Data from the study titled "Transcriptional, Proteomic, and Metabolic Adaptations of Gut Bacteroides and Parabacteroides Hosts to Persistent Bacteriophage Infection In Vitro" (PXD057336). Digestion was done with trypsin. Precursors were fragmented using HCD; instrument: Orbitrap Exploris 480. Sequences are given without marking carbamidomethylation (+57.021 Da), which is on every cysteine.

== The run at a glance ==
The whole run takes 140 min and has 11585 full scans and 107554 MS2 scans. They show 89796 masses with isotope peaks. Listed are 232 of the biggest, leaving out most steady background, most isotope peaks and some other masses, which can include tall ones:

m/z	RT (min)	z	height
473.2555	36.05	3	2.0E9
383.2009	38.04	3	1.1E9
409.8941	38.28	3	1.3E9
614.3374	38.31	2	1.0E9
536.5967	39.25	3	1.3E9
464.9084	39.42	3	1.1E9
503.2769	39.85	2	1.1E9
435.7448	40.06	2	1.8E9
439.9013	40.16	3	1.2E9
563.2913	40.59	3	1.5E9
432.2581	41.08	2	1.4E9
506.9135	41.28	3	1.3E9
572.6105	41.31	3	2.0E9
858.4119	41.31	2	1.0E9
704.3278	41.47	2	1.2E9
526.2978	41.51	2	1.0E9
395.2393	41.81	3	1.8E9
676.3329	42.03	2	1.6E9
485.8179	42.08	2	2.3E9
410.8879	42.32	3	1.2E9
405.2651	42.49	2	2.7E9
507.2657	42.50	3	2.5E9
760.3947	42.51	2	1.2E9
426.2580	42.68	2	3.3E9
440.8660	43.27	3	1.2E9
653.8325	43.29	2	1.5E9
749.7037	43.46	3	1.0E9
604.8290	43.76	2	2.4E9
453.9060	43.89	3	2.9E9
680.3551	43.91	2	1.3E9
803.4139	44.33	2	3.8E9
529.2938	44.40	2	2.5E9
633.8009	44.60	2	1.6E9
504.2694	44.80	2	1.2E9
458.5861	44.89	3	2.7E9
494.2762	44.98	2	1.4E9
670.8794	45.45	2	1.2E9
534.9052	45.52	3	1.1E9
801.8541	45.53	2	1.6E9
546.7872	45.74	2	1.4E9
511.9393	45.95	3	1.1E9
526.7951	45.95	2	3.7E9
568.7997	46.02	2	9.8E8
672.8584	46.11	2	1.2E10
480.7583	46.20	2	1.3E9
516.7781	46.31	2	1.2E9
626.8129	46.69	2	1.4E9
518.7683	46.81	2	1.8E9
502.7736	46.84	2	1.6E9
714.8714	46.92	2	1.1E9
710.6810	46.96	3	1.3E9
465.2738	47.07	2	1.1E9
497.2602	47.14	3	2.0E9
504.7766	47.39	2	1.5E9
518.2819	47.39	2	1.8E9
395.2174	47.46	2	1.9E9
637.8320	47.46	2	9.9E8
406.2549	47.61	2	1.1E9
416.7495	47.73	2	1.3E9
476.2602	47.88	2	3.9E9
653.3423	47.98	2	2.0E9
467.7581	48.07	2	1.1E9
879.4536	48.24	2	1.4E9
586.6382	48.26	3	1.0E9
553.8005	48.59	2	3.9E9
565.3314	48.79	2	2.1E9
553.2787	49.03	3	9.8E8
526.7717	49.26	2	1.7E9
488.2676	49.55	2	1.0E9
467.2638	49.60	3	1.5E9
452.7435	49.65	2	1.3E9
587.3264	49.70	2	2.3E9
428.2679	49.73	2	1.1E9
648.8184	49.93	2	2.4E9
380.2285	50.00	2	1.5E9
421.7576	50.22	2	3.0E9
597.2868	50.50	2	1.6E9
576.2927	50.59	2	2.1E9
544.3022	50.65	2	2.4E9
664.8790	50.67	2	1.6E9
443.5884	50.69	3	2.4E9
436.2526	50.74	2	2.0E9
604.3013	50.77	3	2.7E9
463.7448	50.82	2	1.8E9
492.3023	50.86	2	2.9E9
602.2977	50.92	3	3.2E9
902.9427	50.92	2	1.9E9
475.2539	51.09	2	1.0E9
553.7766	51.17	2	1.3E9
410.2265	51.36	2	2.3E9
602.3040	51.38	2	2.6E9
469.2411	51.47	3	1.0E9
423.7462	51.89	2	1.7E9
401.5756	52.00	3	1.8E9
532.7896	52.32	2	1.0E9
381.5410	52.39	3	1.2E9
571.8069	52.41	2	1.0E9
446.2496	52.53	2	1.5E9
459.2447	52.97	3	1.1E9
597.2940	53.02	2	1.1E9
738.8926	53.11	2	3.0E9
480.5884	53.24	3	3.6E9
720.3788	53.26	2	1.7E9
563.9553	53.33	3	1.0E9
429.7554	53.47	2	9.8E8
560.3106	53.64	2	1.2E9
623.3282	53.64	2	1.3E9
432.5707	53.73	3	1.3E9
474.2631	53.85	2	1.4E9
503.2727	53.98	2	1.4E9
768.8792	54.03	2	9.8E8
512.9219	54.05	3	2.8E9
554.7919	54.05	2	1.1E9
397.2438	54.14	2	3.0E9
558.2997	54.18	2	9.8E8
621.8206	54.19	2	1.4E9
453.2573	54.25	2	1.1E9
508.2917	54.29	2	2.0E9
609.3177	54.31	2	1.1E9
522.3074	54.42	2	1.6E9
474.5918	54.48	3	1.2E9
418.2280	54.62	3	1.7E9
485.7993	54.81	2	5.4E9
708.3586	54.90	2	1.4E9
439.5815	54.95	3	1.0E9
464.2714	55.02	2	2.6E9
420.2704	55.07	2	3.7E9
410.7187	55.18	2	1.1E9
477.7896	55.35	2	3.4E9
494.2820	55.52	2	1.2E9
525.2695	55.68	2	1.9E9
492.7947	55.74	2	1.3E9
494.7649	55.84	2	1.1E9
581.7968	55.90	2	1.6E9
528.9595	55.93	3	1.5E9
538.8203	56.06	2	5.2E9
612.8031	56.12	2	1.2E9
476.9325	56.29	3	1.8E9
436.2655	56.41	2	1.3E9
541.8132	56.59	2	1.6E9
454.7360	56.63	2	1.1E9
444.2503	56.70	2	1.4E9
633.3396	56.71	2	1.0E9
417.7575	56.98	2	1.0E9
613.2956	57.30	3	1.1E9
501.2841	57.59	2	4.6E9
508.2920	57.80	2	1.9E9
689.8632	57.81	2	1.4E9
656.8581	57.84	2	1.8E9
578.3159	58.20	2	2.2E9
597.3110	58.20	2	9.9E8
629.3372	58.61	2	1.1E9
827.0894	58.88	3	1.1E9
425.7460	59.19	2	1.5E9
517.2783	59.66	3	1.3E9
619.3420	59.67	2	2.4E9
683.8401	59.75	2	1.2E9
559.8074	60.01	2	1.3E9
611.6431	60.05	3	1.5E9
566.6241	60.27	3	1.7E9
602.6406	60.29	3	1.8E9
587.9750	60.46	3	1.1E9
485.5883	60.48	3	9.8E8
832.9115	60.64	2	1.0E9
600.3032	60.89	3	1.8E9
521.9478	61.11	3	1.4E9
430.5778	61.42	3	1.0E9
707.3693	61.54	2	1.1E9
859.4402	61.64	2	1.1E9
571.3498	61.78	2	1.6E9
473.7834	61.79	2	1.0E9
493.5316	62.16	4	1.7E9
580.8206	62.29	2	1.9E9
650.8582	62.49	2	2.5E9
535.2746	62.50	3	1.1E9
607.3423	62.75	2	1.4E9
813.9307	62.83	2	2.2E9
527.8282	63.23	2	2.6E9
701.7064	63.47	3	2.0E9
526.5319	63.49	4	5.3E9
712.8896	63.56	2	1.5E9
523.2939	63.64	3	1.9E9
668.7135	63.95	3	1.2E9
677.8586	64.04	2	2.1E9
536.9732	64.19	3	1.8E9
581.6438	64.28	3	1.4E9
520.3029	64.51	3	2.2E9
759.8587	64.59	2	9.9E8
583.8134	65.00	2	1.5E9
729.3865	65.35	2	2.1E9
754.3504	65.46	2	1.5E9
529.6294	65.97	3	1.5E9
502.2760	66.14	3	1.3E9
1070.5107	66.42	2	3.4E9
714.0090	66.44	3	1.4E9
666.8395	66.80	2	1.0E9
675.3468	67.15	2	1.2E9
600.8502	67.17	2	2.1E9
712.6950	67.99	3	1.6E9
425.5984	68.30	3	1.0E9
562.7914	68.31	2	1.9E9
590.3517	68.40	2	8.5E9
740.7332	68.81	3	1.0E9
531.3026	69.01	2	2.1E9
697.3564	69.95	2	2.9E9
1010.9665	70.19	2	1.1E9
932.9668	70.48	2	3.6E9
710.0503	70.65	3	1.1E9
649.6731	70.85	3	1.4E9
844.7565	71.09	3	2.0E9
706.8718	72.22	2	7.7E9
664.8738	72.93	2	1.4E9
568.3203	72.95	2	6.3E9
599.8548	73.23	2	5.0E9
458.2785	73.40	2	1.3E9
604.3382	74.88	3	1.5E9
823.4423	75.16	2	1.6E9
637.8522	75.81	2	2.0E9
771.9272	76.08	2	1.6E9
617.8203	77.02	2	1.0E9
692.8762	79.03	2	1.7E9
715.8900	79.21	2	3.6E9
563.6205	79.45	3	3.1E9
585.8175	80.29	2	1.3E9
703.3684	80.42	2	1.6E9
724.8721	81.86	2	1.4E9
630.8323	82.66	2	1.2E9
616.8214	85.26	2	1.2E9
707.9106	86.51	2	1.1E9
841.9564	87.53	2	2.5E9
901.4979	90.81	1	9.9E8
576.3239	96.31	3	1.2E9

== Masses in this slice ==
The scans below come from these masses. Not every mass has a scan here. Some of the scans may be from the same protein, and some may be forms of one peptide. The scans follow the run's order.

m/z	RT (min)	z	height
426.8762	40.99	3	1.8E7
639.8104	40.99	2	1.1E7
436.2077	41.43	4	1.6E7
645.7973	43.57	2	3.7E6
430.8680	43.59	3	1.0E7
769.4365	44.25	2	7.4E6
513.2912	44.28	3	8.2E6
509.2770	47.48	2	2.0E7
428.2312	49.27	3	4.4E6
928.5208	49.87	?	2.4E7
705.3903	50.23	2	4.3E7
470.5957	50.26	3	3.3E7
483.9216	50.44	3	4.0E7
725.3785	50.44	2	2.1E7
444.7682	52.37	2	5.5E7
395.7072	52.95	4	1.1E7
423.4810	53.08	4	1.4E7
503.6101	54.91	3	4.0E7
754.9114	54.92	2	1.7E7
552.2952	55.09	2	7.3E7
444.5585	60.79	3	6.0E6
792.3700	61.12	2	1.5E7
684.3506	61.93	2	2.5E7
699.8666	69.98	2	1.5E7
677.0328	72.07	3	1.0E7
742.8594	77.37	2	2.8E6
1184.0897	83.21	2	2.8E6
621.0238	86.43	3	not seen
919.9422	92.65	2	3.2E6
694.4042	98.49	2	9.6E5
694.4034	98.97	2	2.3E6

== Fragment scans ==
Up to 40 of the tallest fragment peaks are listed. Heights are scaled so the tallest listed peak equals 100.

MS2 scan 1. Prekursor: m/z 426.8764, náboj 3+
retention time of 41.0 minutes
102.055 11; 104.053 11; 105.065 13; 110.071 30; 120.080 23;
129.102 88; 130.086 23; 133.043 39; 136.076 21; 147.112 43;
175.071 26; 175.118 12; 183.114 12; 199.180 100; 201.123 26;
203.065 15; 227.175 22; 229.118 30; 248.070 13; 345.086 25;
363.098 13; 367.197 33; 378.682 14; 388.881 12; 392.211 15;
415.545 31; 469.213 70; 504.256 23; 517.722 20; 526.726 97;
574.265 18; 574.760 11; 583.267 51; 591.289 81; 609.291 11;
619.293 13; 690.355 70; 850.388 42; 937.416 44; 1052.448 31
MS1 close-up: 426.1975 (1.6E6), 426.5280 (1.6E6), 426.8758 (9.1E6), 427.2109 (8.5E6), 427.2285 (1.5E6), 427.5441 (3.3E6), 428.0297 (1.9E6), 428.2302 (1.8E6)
Matched peaks:
mz,ion
110.071,immonium H
129.102,y1-H2O
130.086,y1-NH3
133.043,immonium C(cam)
136.076,immonium Y
147.112,y1
175.071,internal DS-CO
199.180,a2
201.123,internal LD-CO
203.065,internal DS
227.175,b2
229.118,internal LD
248.070,internal SC
345.086,internal DSC-H2O
363.098,internal DSC
367.197,y3
469.213,y8^2
504.256,y4
517.722,y9-H2O^2
526.726,y9^2
574.265,y5-NH3
574.760,y10-NH3^2
583.267,y10^2
591.289,y5
690.355,y6
850.388,y7
937.416,y8
1052.448,y9
First choice: ILDSCVSHGYK
Estimated confidence: 99%

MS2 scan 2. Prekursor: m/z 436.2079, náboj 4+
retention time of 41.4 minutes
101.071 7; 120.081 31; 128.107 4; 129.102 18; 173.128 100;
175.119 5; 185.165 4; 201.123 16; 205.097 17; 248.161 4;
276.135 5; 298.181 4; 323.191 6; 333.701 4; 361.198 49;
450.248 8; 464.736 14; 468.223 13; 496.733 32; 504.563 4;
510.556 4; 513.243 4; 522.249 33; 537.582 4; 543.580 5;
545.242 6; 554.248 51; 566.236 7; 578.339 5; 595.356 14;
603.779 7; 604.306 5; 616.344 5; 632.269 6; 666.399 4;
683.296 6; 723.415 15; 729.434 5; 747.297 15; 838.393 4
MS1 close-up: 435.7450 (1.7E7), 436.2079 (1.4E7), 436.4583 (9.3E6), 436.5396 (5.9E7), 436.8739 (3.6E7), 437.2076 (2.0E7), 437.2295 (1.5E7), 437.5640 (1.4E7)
Matched peaks:
mz,ion
175.119,y1
185.165,a2
510.556,y13^3
543.580,y14^3
566.236,y5
First choice: IVDSHCLHTICSSGR
Estimated confidence: 90%

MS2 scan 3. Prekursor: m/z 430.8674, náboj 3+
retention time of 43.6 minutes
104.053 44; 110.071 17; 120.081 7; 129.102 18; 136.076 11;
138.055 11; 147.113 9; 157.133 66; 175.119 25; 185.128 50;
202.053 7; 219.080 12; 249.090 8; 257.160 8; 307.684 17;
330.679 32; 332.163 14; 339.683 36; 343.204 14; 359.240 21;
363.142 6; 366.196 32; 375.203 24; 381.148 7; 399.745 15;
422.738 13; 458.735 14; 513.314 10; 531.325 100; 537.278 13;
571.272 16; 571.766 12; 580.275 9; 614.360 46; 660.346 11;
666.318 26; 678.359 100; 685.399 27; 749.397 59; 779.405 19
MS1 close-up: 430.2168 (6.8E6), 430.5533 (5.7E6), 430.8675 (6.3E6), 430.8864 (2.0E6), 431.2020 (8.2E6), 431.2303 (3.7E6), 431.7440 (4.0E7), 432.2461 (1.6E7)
Matched peaks:
mz,ion
104.053,immonium M
110.071,immonium H
120.081,immonium F
175.119,y1
458.735,y7^2
537.278,y4
571.272,y9-H2O^2
571.766,y9-NH3^2
580.275,y9^2
666.318,y5
779.405,y6
First choice: MENHIETNFR
Estimated confidence: 99%

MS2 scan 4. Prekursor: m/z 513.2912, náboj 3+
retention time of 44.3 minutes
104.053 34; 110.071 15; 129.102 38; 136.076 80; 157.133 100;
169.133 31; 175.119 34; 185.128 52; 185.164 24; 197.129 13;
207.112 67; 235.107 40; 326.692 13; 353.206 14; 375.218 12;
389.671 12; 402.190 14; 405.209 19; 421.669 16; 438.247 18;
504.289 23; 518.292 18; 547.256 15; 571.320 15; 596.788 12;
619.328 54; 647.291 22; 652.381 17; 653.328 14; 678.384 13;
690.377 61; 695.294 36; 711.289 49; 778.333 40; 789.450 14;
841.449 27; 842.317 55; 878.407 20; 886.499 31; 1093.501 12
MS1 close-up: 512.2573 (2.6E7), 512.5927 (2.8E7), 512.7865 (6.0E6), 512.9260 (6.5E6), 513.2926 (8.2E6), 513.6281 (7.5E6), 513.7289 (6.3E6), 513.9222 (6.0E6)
Matched peaks:
mz,ion
110.071,immonium H
175.119,y1
326.692,b6^2
375.218,b7^2
405.209,y3
438.247,b4
518.292,y4
652.381,b6
690.377,y6
789.450,y7
886.499,y8
First choice: KATHITPVATLTER
Estimated confidence: 90%

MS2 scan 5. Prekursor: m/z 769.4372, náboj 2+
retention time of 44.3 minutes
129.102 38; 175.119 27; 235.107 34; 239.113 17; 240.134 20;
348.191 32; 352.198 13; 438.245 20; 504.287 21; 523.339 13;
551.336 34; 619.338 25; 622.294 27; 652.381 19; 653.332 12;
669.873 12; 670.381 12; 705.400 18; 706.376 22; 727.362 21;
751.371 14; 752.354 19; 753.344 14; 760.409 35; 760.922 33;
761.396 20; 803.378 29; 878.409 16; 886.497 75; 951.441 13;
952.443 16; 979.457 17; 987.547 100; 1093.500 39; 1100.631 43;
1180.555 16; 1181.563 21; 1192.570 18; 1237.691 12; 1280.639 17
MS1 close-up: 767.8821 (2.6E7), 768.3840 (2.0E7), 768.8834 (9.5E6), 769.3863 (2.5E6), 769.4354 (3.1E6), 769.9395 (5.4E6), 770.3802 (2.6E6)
The same neutral mass as scan 4, in a different charge state and at about the same time. The peaks in common include that scan's b4, b6, y1 and y8.
Matched peaks:
mz,ion
175.119,y1
239.113,internal TH
352.198,internal THI
438.245,b4
523.339,a5
551.336,b5
619.338,y5
652.381,b6
669.873,y12^2
670.381,y12^2 isotope
705.400,y13^2
760.922,parent-NH3^2
886.497,y8
987.547,y9
1100.631,y10
1237.691,y11
First choice: KATHITPVATLTER
Estimated confidence: 99%

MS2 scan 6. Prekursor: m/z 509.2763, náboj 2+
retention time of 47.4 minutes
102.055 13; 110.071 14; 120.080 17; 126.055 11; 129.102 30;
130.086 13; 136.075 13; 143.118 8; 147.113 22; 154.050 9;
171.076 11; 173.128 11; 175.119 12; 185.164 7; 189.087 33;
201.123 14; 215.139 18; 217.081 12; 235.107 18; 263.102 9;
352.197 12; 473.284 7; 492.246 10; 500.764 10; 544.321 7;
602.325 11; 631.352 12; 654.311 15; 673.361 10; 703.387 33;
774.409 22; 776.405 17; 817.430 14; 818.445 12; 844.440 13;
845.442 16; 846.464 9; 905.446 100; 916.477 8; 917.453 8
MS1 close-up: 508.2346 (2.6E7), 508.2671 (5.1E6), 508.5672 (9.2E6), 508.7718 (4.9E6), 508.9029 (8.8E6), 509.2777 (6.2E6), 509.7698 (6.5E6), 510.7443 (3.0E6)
Matched peaks:
mz,ion
120.080,immonium F
173.128,a2
175.119,y1
201.123,b2
352.197,y6^2
500.764,parent-NH3^2
703.387,y6
817.430,y7
First choice: VTNPAVFNR
Estimated confidence: 90%

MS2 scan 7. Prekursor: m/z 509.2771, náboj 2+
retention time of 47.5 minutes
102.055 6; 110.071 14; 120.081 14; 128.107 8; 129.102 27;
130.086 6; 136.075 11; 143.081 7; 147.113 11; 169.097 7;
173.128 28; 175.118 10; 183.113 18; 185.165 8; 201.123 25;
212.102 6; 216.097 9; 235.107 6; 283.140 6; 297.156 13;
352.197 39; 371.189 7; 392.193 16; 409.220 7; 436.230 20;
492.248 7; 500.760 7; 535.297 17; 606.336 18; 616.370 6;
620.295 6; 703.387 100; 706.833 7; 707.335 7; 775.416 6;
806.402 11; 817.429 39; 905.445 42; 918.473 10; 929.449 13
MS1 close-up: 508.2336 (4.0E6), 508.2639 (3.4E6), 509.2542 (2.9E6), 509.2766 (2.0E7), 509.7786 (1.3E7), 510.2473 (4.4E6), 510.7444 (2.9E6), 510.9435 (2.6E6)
Same precursor as scan 6 and at about the same time. The peaks in common include scan 6's b2, y1, y6, y6^2 and y7.
Matched peaks:
mz,ion
120.081,immonium F
169.097,internal PA
173.128,a2
175.118,y1
183.113,b2-H2O
201.123,b2
212.102,internal NP
216.097,internal TN
283.140,internal NPA
297.156,b3-H2O
352.197,y6^2
409.220,y7^2
436.230,y3
500.760,parent-NH3^2
535.297,y4
606.336,y5
703.387,y6
817.429,y7
918.473,y8
First choice: VTNPAVFNR
Estimated confidence: 99%

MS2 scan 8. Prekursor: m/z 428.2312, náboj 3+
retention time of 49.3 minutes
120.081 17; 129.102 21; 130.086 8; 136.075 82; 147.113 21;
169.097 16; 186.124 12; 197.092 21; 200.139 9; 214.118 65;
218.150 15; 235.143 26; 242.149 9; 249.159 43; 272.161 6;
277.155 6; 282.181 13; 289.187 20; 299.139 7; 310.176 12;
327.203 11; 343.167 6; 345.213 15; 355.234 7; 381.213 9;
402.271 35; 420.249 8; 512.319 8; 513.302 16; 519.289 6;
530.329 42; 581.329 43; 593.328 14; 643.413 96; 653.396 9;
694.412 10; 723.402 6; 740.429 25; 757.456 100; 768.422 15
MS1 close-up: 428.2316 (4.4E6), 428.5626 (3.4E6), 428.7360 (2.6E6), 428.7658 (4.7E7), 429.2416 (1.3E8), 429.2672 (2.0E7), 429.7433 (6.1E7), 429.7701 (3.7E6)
Matched peaks:
mz,ion
129.102,y1-H2O
130.086,y1-NH3
136.075,immonium Y
147.113,y1
235.143,a2
345.213,y6^2
First choice: VYAEMLVSDKK
Estimated confidence: 60%
Probably mixed in: VNIQLAAK, charge 2, m/z 428.77; its peaks: b2 214.118, y2 218.150, y3 289.187, b3 327.203, y4 402.271, y5 530.329, y6 643.413, y7 757.456

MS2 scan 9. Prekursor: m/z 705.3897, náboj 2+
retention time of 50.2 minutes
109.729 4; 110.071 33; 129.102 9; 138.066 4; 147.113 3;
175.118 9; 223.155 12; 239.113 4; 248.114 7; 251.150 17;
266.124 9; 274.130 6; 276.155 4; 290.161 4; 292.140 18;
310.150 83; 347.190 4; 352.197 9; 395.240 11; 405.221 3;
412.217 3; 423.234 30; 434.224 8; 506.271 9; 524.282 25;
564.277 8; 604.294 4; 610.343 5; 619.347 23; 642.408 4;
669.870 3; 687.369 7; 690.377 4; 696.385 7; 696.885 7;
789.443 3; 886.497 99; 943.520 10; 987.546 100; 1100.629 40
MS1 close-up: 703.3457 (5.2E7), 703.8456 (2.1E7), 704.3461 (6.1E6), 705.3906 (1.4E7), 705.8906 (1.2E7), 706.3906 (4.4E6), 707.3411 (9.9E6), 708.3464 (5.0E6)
Against scan 4, this peptide measures about 128.09 Da lighter. The peaks in common include scan 4's y1, y6, y7 and y8. Shifted by that mass: that scan's b6 to 524.282 (b5 here).
Matched peaks:
mz,ion
110.071,immonium H
175.118,y1
223.155,internal HI-CO
239.113,internal TH
251.150,internal HI
292.140,b3-H2O
310.150,b3
352.197,internal THI
395.240,a4
405.221,b4-H2O
423.234,b4
506.271,b5-H2O
524.282,b5
610.343,y11-H2O^2
669.870,y12^2
690.377,y6
696.385,parent-H2O^2
696.885,parent-H2O^2 isotope
789.443,y7
886.497,y8
987.546,y9
1100.629,y10
First choice: ATHITPVATLTER
Estimated confidence: 99%

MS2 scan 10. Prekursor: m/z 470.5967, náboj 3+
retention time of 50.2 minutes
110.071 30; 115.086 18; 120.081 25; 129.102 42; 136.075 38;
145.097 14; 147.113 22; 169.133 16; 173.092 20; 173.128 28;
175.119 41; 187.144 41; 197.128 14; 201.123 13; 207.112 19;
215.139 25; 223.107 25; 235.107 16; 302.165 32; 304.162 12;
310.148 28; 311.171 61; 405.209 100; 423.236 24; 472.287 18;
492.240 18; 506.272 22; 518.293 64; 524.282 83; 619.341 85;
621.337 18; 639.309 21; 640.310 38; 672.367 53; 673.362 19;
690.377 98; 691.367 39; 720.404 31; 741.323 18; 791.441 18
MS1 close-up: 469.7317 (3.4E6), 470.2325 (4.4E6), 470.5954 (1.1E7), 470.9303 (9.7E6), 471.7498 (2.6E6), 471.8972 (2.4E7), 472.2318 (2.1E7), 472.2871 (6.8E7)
Same neutral mass as scan 9, in a different charge state and at about the same time. Shared peaks include scan 9's b3, b4, b5, y1 and y6.
Matched peaks:
mz,ion
110.071,immonium H
145.097,a2
169.133,internal PV-CO
173.092,b2
175.119,y1
187.144,internal IT-CO
197.128,internal PV
215.139,internal IT
302.165,b6-H2O^2
304.162,y2
310.148,b3
311.171,b6^2
405.209,y3
423.236,b4
506.272,b5-H2O
518.293,y4
524.282,b5
619.341,y5
621.337,b6
672.367,y6-H2O
690.377,y6
720.404,b7
791.441,b8
First choice: ATHITPVATLTER
Estimated confidence: 99%

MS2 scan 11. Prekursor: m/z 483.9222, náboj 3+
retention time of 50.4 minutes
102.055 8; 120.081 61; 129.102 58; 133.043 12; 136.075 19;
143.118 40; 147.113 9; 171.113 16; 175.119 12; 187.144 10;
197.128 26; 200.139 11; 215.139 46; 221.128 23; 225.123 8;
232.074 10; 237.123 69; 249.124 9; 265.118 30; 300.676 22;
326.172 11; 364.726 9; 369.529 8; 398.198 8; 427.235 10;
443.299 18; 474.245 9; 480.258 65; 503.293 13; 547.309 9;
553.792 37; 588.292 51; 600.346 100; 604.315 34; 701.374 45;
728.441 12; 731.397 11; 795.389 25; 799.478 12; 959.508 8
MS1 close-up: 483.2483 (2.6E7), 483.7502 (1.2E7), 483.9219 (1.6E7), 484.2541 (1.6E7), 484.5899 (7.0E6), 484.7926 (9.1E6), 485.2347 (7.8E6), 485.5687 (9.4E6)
Matched peaks:
mz,ion
102.055,a1
120.081,immonium F
133.043,immonium C(cam)
175.119,y1
200.139,internal AK
215.139,a2
221.128,internal TF-CO
225.123,b2-H2O
232.074,internal CA
249.124,internal TF
300.676,y6^2
326.172,b3-H2O
364.726,y7^2
369.529,y10^3
480.258,y9^2
503.293,y5
553.792,y10^2
600.346,y6
604.315,y11^2
728.441,y7
799.478,y8
959.508,y9
First choice: ELTFCAKPGATVR
Estimated confidence: 99%

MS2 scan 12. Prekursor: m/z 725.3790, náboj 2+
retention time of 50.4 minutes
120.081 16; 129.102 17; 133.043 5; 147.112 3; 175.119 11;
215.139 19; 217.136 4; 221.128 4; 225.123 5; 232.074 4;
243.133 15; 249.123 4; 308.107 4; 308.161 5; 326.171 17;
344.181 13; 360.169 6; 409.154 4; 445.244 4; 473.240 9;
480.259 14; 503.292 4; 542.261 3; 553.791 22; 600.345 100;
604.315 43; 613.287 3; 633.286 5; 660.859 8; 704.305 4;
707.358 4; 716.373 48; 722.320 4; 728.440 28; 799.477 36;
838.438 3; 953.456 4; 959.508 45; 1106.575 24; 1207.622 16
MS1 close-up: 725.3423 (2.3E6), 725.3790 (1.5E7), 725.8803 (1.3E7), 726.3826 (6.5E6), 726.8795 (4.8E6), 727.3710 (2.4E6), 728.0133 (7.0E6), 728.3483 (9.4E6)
Same neutral mass as scan 11, at another charge and at about the same time. The peaks in common include that scan's y5, y6, y7, y8, y9, y9^2, y10^2 and y11^2.
Matched peaks:
mz,ion
120.081,immonium F
133.043,immonium C(cam)
175.119,y1
215.139,a2
221.128,internal TF-CO
225.123,b2-H2O
232.074,internal CA
243.133,b2
249.123,internal TF
308.107,internal FC
326.171,b3-H2O
344.181,b3
360.169,internal CAK
409.154,internal TFC
473.240,b4-H2O
480.259,y9^2
503.292,y5
553.791,y10^2
600.345,y6
604.315,y11^2
660.859,y12^2
704.305,b6-H2O
716.373,parent-H2O^2
722.320,b6
728.440,y7
799.477,y8
959.508,y9
1106.575,y10
1207.622,y11
First choice: ELTFCAKPGATVR
Estimated confidence: 99%

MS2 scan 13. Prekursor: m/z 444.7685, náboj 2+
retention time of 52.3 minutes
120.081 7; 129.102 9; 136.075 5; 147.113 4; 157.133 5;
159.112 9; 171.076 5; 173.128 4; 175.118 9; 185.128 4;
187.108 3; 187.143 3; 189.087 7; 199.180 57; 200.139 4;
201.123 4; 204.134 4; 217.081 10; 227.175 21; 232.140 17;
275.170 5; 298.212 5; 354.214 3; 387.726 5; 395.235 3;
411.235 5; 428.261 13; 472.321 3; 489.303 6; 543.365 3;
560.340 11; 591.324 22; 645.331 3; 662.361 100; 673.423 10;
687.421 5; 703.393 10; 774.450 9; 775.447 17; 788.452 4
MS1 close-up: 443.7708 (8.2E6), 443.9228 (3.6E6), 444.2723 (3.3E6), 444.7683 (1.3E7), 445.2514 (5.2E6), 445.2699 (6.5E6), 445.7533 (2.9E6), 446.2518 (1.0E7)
Matched peaks:
mz,ion
136.075,immonium Y
157.133,internal IA-CO
175.118,y1
185.128,internal IA
199.180,a2
227.175,b2
298.212,b3
354.214,y3-NH3
411.235,y4-NH3
428.261,y4
591.324,y5
645.331,y6-NH3
662.361,y6
775.447,y7
First choice: IIAYGPVR
Estimated confidence: 99%
Probably mixed in: TDLATLAGK, charge 2, m/z 445.25; its peaks: y1 147.113, y2 204.134, b2 217.081, y3 275.170, y5 489.303, y6 560.340, y7 673.423, y8 788.452

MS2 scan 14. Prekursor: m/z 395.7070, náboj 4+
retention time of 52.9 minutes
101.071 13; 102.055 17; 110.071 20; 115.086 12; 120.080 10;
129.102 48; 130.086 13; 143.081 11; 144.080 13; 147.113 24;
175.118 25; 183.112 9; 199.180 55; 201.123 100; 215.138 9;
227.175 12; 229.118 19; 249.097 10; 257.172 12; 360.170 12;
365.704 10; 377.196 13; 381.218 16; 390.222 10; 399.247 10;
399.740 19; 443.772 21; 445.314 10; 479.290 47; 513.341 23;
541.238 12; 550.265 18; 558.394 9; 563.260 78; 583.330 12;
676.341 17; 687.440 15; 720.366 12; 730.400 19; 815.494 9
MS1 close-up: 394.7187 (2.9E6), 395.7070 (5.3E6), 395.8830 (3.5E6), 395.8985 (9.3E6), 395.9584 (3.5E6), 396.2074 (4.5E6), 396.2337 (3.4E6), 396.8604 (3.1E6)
Matched peaks:
mz,ion
102.055,a1
110.071,immonium H
129.102,y1-H2O
130.086,y1-NH3
147.113,y1
257.172,y5^2
381.218,y7-H2O^2
390.222,y7^2
513.341,y5
541.238,b4-H2O
First choice: EWKDELEHPAVVK
Estimated confidence: 90%

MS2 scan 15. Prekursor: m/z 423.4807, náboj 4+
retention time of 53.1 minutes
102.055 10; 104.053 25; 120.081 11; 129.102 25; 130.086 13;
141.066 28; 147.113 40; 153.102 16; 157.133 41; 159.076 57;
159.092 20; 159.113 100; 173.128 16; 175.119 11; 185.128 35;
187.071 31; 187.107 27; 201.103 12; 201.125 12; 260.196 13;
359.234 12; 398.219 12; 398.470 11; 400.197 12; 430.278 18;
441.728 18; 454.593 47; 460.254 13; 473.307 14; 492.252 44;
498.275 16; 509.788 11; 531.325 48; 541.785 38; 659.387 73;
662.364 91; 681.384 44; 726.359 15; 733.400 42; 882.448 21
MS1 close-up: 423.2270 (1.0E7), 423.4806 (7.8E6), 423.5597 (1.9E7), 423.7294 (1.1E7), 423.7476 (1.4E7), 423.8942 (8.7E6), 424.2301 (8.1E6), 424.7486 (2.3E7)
Matched peaks:
mz,ion
102.055,immonium E
104.053,immonium M
175.119,y1
398.219,y13^4
398.470,y13^4 isotope
454.593,y11^3
498.275,y12^3
681.384,y11^2
First choice: TPMPEREQLHLLAR
Estimated confidence: 90%

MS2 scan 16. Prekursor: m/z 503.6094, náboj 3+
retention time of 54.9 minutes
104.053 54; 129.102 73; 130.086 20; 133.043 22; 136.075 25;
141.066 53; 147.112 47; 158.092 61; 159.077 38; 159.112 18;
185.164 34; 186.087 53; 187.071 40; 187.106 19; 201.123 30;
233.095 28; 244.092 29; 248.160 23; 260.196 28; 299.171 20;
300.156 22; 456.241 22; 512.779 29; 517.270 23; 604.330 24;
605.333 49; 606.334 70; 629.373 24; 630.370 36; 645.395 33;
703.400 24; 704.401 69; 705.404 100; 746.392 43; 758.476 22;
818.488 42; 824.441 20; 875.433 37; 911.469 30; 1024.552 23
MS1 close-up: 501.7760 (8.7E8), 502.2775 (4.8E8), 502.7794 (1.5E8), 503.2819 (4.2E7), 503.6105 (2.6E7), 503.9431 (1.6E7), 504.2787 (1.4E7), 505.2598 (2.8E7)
Matched peaks:
mz,ion
129.102,y1-H2O
130.086,y1-NH3
147.112,y1
158.092,a2
186.087,b2
299.171,b3
456.241,y9^2
512.779,y10^2
517.270,y5
824.441,y8
911.469,y9
1024.552,y10
First choice: NAISVLSGHIGQANK
Estimated confidence: 99%

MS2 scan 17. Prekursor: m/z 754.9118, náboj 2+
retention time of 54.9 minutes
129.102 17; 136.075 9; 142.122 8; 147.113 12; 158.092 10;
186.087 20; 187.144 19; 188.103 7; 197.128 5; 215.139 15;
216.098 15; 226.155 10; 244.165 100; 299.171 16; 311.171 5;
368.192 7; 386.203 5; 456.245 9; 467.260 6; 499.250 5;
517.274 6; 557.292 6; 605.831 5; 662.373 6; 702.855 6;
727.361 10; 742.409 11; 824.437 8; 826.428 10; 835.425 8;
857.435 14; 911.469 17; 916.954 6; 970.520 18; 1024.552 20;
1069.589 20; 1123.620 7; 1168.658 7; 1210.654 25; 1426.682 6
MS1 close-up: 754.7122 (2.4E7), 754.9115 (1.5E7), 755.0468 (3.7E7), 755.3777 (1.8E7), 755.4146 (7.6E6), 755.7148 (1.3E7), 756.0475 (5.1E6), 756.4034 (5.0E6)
Same neutral mass as scan 16, at another charge and at about the same time. Shared peaks include that scan's b2, b3, y1, y5, y8, y9 and y10.
Matched peaks:
mz,ion
129.102,y1-H2O
147.113,y1
158.092,a2
186.087,b2
299.171,b3
368.192,b4-H2O
386.203,b4
467.260,b5-H2O
517.274,y5
605.831,y12^2
662.373,y13^2
742.409,b8
824.437,y8
911.469,y9
1024.552,y10
1123.620,y11
1210.654,y12
First choice: NAISVLSGHIGQANK
Estimated confidence: 99%
Probably mixed in: ITNTYNSNDAVVLDGKTPDPK, charge 3, m/z 754.71; its peaks: b2 215.139, y2 244.165, y4 456.245, y5 557.292, y8 857.435, y9 970.520, y10 1069.589, y11 1168.658

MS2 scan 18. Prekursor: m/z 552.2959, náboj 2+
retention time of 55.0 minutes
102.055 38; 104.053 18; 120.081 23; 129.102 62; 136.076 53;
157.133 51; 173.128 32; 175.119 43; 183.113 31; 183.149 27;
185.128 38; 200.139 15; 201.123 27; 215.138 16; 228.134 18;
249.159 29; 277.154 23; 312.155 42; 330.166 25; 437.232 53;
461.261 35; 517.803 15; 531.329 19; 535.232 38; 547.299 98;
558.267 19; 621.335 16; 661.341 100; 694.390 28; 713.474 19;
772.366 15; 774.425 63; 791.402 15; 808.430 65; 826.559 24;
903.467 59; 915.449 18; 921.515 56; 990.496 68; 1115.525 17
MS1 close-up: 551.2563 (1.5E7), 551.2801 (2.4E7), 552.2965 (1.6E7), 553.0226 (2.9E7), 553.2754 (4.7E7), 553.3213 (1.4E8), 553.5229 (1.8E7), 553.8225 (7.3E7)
Matched peaks:
mz,ion
102.055,immonium E
120.081,immonium F
173.128,a2
175.119,y1
183.113,b2-H2O
200.139,internal IN-CO
201.123,b2
228.134,internal IN
312.155,b3-H2O
330.166,b3
547.299,y4
661.341,y5
774.425,y6
903.467,y7
990.496,y8
First choice: LSEINPQFR
Estimated confidence: 99%

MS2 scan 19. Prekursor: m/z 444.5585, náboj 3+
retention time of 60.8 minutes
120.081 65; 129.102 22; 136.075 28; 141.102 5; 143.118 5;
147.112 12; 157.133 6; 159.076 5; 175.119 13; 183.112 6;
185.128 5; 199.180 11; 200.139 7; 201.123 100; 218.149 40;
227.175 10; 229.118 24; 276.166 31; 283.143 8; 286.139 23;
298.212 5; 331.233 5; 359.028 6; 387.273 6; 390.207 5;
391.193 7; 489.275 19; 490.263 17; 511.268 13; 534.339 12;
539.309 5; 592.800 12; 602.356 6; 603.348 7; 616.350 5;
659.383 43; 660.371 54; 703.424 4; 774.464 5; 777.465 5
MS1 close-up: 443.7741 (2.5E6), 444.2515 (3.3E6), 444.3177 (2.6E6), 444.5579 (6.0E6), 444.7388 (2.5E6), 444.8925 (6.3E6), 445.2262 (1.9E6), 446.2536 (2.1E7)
Matched peaks:
mz,ion
120.081,immonium F
136.075,immonium Y
175.119,y1
283.143,a2
387.273,y3
511.268,y8^2
534.339,y4
592.800,y9^2
777.465,y6
First choice: FYDEDKFIVR
Estimated confidence: 99%

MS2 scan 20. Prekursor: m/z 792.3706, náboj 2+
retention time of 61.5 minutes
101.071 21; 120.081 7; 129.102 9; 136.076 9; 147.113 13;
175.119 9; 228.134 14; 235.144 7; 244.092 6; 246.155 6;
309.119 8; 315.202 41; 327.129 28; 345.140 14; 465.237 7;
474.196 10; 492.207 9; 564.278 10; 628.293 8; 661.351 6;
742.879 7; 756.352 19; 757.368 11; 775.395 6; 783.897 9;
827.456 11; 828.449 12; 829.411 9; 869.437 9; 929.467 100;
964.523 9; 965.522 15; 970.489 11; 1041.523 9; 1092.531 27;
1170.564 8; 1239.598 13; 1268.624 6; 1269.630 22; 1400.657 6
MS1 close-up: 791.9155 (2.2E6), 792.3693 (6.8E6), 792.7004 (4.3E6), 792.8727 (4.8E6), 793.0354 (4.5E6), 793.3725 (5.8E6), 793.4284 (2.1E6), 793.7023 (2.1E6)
Matched peaks:
mz,ion
101.071,immonium Q
120.081,immonium F
136.076,immonium Y
175.119,y1
246.155,y2
327.129,b3-H2O
345.140,b3
465.237,y8^2
474.196,b4-H2O
492.207,b4
929.467,y8
1092.531,y9
1239.598,y10
First choice: ESQFYPTDEQLAR
Estimated confidence: 90%
Probably mixed in: LNETFNQETEEATLQNMHAR, charge 3, m/z 792.70; its peaks: b2 228.134, y5 628.293, y6 756.352, y7 869.437, y8 970.489, y9 1041.523, y10 1170.564, y12 1400.657

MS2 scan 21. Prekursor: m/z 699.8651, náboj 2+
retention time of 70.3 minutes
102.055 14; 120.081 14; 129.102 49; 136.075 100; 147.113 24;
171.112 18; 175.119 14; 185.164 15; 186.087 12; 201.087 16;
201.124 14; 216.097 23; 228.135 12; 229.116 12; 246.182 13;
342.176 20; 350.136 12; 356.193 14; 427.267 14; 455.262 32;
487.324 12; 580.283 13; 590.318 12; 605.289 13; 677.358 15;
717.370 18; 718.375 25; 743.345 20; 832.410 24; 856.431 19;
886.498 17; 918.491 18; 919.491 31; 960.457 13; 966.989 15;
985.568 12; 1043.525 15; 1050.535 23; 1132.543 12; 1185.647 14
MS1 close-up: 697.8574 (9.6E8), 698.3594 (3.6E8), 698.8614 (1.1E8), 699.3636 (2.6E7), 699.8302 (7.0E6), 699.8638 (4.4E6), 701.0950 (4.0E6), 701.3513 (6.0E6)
Matched peaks: none
First choice: unidentified

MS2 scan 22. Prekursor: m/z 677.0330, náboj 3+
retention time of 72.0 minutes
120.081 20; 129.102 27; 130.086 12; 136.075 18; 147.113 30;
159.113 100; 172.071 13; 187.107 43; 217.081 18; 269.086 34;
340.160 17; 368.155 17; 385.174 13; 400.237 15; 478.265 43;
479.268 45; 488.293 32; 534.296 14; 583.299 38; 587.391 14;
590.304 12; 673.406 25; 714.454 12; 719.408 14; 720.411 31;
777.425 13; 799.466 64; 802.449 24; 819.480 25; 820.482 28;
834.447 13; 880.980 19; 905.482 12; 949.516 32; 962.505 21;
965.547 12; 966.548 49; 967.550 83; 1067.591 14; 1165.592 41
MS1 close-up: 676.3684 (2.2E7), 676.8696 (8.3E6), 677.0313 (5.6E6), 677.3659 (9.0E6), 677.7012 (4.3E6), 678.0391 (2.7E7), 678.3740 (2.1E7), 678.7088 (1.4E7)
Matched peaks:
mz,ion
400.237,y7^2
534.296,y10^2
587.391,y5
777.425,b7
799.466,y7
834.447,b8
905.482,b9
962.505,b10
1067.591,y10
First choice: QGHIEIVGAGPGNPDLISVR
Estimated confidence: 90%

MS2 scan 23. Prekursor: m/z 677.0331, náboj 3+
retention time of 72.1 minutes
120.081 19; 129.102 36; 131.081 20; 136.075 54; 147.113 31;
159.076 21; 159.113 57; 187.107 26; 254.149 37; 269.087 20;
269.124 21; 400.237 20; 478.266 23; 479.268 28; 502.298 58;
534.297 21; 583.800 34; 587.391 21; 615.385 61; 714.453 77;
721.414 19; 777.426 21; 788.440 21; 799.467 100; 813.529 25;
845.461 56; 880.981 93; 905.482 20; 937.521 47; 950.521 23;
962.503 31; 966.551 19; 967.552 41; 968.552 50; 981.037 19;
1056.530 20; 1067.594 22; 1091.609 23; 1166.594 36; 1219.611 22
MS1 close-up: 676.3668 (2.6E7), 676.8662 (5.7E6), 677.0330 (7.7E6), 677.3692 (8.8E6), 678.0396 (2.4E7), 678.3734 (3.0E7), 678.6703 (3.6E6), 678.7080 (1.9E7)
The same precursor as scan 22 and at about the same time. Shared peaks include that scan's b7, b9, b10, y5, y7, y7^2, y10 and y10^2.
Matched peaks:
mz,ion
269.124,internal PGN
400.237,y7^2
534.297,y10^2
587.391,y5
777.426,b7
788.440,y16-H2O^2
799.467,y7
845.461,y17-NH3^2
905.482,b9
962.503,b10
1067.594,y10
First choice: QGHIEIVGAGPGNPDLISVR
Estimated confidence: 90%

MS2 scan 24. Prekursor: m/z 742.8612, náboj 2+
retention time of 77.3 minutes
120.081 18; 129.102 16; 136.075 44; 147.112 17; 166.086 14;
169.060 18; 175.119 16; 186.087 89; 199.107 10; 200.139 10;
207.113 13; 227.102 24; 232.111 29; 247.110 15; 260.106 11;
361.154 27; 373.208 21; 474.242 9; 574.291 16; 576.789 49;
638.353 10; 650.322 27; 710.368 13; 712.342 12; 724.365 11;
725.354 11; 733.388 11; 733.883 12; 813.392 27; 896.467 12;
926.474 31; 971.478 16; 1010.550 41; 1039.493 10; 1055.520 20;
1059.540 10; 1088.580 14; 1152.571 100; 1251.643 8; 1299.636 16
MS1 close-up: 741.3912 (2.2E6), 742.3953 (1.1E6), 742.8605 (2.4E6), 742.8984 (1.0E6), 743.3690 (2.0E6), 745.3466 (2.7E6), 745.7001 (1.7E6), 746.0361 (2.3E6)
Matched peaks:
mz,ion
120.081,immonium F
136.075,immonium Y
169.060,b2-NH3
175.119,y1
186.087,b2
199.107,internal PE-CO
227.102,internal PE
576.789,y9^2
650.322,y10^2
712.342,y5
813.392,y6
926.474,y7
1055.520,y8
1152.571,y9
1299.636,y10
First choice: GQFPELTTCIYR
Estimated confidence: 99%

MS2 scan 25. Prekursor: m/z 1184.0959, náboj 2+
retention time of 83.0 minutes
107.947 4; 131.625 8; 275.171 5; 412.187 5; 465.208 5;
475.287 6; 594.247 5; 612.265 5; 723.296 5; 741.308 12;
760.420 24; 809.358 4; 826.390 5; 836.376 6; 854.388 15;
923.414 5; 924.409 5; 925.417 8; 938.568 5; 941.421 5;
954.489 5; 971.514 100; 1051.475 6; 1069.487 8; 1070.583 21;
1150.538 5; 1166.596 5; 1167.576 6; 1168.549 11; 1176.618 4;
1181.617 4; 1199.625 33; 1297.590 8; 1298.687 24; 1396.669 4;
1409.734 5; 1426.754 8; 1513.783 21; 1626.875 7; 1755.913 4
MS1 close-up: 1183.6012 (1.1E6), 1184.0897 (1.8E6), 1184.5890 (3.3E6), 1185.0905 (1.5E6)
Matched peaks:
mz,ion
275.171,y2
412.187,b3
465.208,b4-H2O
475.287,y4
612.265,b5
723.296,b6-H2O
741.308,b6
760.420,y7
836.376,b7-H2O
854.388,b7
923.414,b8-H2O
941.421,b8
954.489,y9-NH3
971.514,y9
1051.475,b9-H2O
1069.487,b9
1070.583,y10
1150.538,b10-H2O
1168.549,b10
1181.617,y11-H2O
1199.625,y11
1297.590,b11
1298.687,y12
1396.669,b12
1409.734,y13-NH3
1426.754,y13
1513.783,y14
1626.875,y15
1755.913,y16
First choice: FYTAEELSQVEVPNPSTTVQK
Estimated confidence: 90%

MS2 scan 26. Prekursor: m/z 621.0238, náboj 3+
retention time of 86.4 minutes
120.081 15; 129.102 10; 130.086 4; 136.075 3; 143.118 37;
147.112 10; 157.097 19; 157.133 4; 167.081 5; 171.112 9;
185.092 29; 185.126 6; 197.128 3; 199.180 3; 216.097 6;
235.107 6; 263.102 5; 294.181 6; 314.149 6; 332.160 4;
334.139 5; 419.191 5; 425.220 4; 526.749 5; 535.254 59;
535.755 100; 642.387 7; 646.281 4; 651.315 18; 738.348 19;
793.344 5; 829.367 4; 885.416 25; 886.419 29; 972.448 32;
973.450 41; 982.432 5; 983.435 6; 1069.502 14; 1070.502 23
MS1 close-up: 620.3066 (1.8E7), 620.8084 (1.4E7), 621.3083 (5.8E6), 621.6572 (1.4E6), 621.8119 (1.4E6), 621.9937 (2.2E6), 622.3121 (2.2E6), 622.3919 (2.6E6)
Matched peaks:
mz,ion
120.081,immonium F
216.097,b2
642.387,y11^2
First choice: SQFTIPEKVQSIILTR at M+1
Estimated confidence: 25%
Runners-up: TLAPGYRVGWIAPGKFK 10%

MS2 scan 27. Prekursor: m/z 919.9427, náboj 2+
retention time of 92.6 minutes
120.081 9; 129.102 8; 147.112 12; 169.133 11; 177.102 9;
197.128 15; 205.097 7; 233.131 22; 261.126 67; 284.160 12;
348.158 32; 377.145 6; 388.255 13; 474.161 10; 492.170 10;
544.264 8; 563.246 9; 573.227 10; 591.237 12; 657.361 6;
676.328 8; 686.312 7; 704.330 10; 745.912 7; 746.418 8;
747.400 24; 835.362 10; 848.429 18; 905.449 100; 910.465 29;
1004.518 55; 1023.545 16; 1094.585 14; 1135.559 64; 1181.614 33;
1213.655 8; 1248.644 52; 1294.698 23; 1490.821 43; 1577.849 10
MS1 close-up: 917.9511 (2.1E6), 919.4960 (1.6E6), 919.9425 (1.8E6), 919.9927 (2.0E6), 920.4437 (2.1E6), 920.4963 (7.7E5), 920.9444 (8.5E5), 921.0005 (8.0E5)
Matched peaks:
mz,ion
120.081,immonium F
129.102,y1-H2O
147.112,y1
177.102,a2
205.097,b2
377.145,b4
388.255,y4
474.161,b5-H2O
492.170,b5
563.246,a6
573.227,b6-H2O
591.237,b6
676.328,a7
686.312,b7-H2O
704.330,b7
835.362,b8
848.429,y9
905.449,y10
1004.518,y11
1135.559,y12
1248.644,y13
First choice: GFGDDVLMVGGSCGVGALK
Estimated confidence: 99%
Probably mixed in: M(+15.99)LSPVLSALYGSSLQQK, charge 2, m/z 919.49; its peaks: b2 261.126, b3 348.158, b6 657.361, y7 747.400, y8 910.465, y9 1023.545, y10 1094.585, y11 1181.614, y12 1294.698, y14 1490.821, y15 1577.849

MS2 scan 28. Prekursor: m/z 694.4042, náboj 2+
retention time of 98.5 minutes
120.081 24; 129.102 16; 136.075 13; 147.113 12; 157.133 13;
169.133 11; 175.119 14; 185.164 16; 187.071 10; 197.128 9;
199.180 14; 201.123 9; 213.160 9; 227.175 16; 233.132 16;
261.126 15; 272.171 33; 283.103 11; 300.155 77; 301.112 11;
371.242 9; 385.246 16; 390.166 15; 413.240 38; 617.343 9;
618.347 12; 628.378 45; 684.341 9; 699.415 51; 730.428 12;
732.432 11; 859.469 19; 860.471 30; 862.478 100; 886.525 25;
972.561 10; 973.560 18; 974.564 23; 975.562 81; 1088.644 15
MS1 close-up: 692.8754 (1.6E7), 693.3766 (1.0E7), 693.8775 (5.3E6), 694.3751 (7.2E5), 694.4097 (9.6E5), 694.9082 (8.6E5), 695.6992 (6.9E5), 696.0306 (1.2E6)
Matched peaks:
mz,ion
136.075,immonium Y
169.133,internal VP-CO
175.119,y1
185.164,internal LV-CO
187.071,b2
197.128,internal VP
199.180,internal LI-CO
201.123,internal SL
213.160,internal LV
227.175,internal LI
272.171,y2
300.155,b3
371.242,y3
385.246,a4
413.240,b4
628.378,y6
699.415,y7
862.478,y8
975.562,y9
1088.644,y10
First choice: ADLILYAGSLVPR
Estimated confidence: 99%

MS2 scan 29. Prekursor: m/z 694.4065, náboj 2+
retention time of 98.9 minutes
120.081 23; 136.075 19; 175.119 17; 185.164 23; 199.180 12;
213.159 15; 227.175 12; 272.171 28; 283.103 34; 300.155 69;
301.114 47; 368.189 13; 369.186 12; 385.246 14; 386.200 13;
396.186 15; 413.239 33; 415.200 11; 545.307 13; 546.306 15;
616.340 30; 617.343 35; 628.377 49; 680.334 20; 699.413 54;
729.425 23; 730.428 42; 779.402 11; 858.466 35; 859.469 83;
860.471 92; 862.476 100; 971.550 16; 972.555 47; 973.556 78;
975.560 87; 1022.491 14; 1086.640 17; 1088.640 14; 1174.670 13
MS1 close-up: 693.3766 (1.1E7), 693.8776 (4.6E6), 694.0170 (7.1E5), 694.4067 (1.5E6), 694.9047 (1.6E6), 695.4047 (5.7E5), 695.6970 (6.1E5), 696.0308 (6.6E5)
Same precursor as scan 28 and at about the same time. Shared peaks include scan 28's b4, y1, y2, y6, y7, y8, y9 and y10.
Matched peaks:
mz,ion
136.075,immonium Y
175.119,y1
272.171,y2
300.155,b3
385.246,a4
413.239,b4
628.377,y6
699.413,y7
862.476,y8
975.560,y9
1088.640,y10
First choice: ADLILYAGSLVPR
Estimated confidence: 90%
Probably mixed in: EGNLLELAVEAAR, charge 2, m/z 692.87; its peaks: b3 301.114, y5 545.307, y6 616.340, y7 729.425, y8 858.466, y9 971.550

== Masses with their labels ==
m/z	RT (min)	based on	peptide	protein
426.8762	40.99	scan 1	ILDSCVSHGYK	Uncharacterized protein (A0A412VYB7)
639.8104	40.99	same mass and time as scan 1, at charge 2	ILDSCVSHGYK	Uncharacterized protein (A0A412VYB7)
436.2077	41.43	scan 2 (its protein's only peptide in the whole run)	IVDSHCLHTICSSGR	lipA (rests on one peptide)
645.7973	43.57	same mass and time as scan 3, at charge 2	MENHIETNFR	Uncharacterized protein (A0A412VYB7)
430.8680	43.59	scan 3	MENHIETNFR	Uncharacterized protein (A0A412VYB7)
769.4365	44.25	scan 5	KATHITPVATLTER	DUF4861 domain-containing protein (A0AB37MC34)
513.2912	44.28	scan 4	KATHITPVATLTER	DUF4861 domain-containing protein (A0AB37MC34)
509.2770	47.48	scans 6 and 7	VTNPAVFNR	Transporter (A0A415A2Y5)
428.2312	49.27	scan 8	VYAEMLVSDKK (uncertain)	DUF4861 domain-containing protein (A0AB37MC34), if the peptide is right
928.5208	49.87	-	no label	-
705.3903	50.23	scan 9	ATHITPVATLTER	DUF4861 domain-containing protein (A0AB37MC34)
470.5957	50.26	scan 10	ATHITPVATLTER	DUF4861 domain-containing protein (A0AB37MC34)
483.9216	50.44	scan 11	ELTFCAKPGATVR	cbiF
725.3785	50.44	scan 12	ELTFCAKPGATVR	cbiF
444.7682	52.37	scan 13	IIAYGPVR	DUF4861 domain-containing protein (A0AB37MC34)
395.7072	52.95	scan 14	EWKDELEHPAVVK	DUF4861 domain-containing protein (A0AB37MC34)
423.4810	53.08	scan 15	TPMPEREQLHLLAR	cbiF
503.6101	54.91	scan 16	NAISVLSGHIGQANK	cbiF
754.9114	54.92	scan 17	NAISVLSGHIGQANK	cbiF
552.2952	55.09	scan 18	LSEINPQFR	DUF4861 domain-containing protein (A0AB37MC34)
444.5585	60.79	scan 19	FYDEDKFIVR	cbiF
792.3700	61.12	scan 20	ESQFYPTDEQLAR	DUF4861 domain-containing protein (A0AB37MC34)
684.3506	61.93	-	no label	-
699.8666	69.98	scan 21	no label	-
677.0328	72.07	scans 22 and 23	QGHIEIVGAGPGNPDLISVR	cbiF
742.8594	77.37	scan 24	GQFPELTTCIYR	Transporter (A0A415A2Y5)
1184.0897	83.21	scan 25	FYTAEELSQVEVPNPSTTVQK	cbiF
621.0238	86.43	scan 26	SQFTIPEKVQSIILTR at M+1 (only a guess)	cbiF, if the peptide is right
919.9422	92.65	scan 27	GFGDDVLMVGGSCGVGALK	DUF4861 domain-containing protein (A0AB37MC34)
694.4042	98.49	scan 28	ADLILYAGSLVPR	cbiF
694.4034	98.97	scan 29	ADLILYAGSLVPR	cbiF

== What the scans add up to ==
- Scans 1 and 3: 2 peptides of Uncharacterized protein (DWW25_09770, A0A412VYB7, Bacteroides xylanisolvens). These scans cover residues 1-10 and 15-25 of its 302 residues.
- Scans 4, 5, 9, 10, 13, 14, 18, 20 and 27: 7 peptides of DUF4861 domain-containing protein (DWZ32_10150, A0AB37MC34, Bacteroides intestinalis). These scans cover residues 49-57, 186-217, 223-244 and 391-403 of its 407 residues. Scan 8 may belong here too.
- Scans 6, 7 and 24: 2 peptides of Transporter (EAJ06_18140, A0A415A2Y5, Bacteroides intestinalis). These scans cover residues 185-205 of its 531 residues.
- Scans 11, 12, 15, 16, 17, 19, 22, 23, 25, 28 and 29: 7 peptides of Cobalt-precorrin-4 C(11)-methyltransferase (cbiF, A0A6N2U9V2, Bacteroides intestinalis). These scans cover residues 92-106, 398-418, 464-483, 491-516, 533-542 and 606-619 of its 712 residues. Scan 26 may belong here too.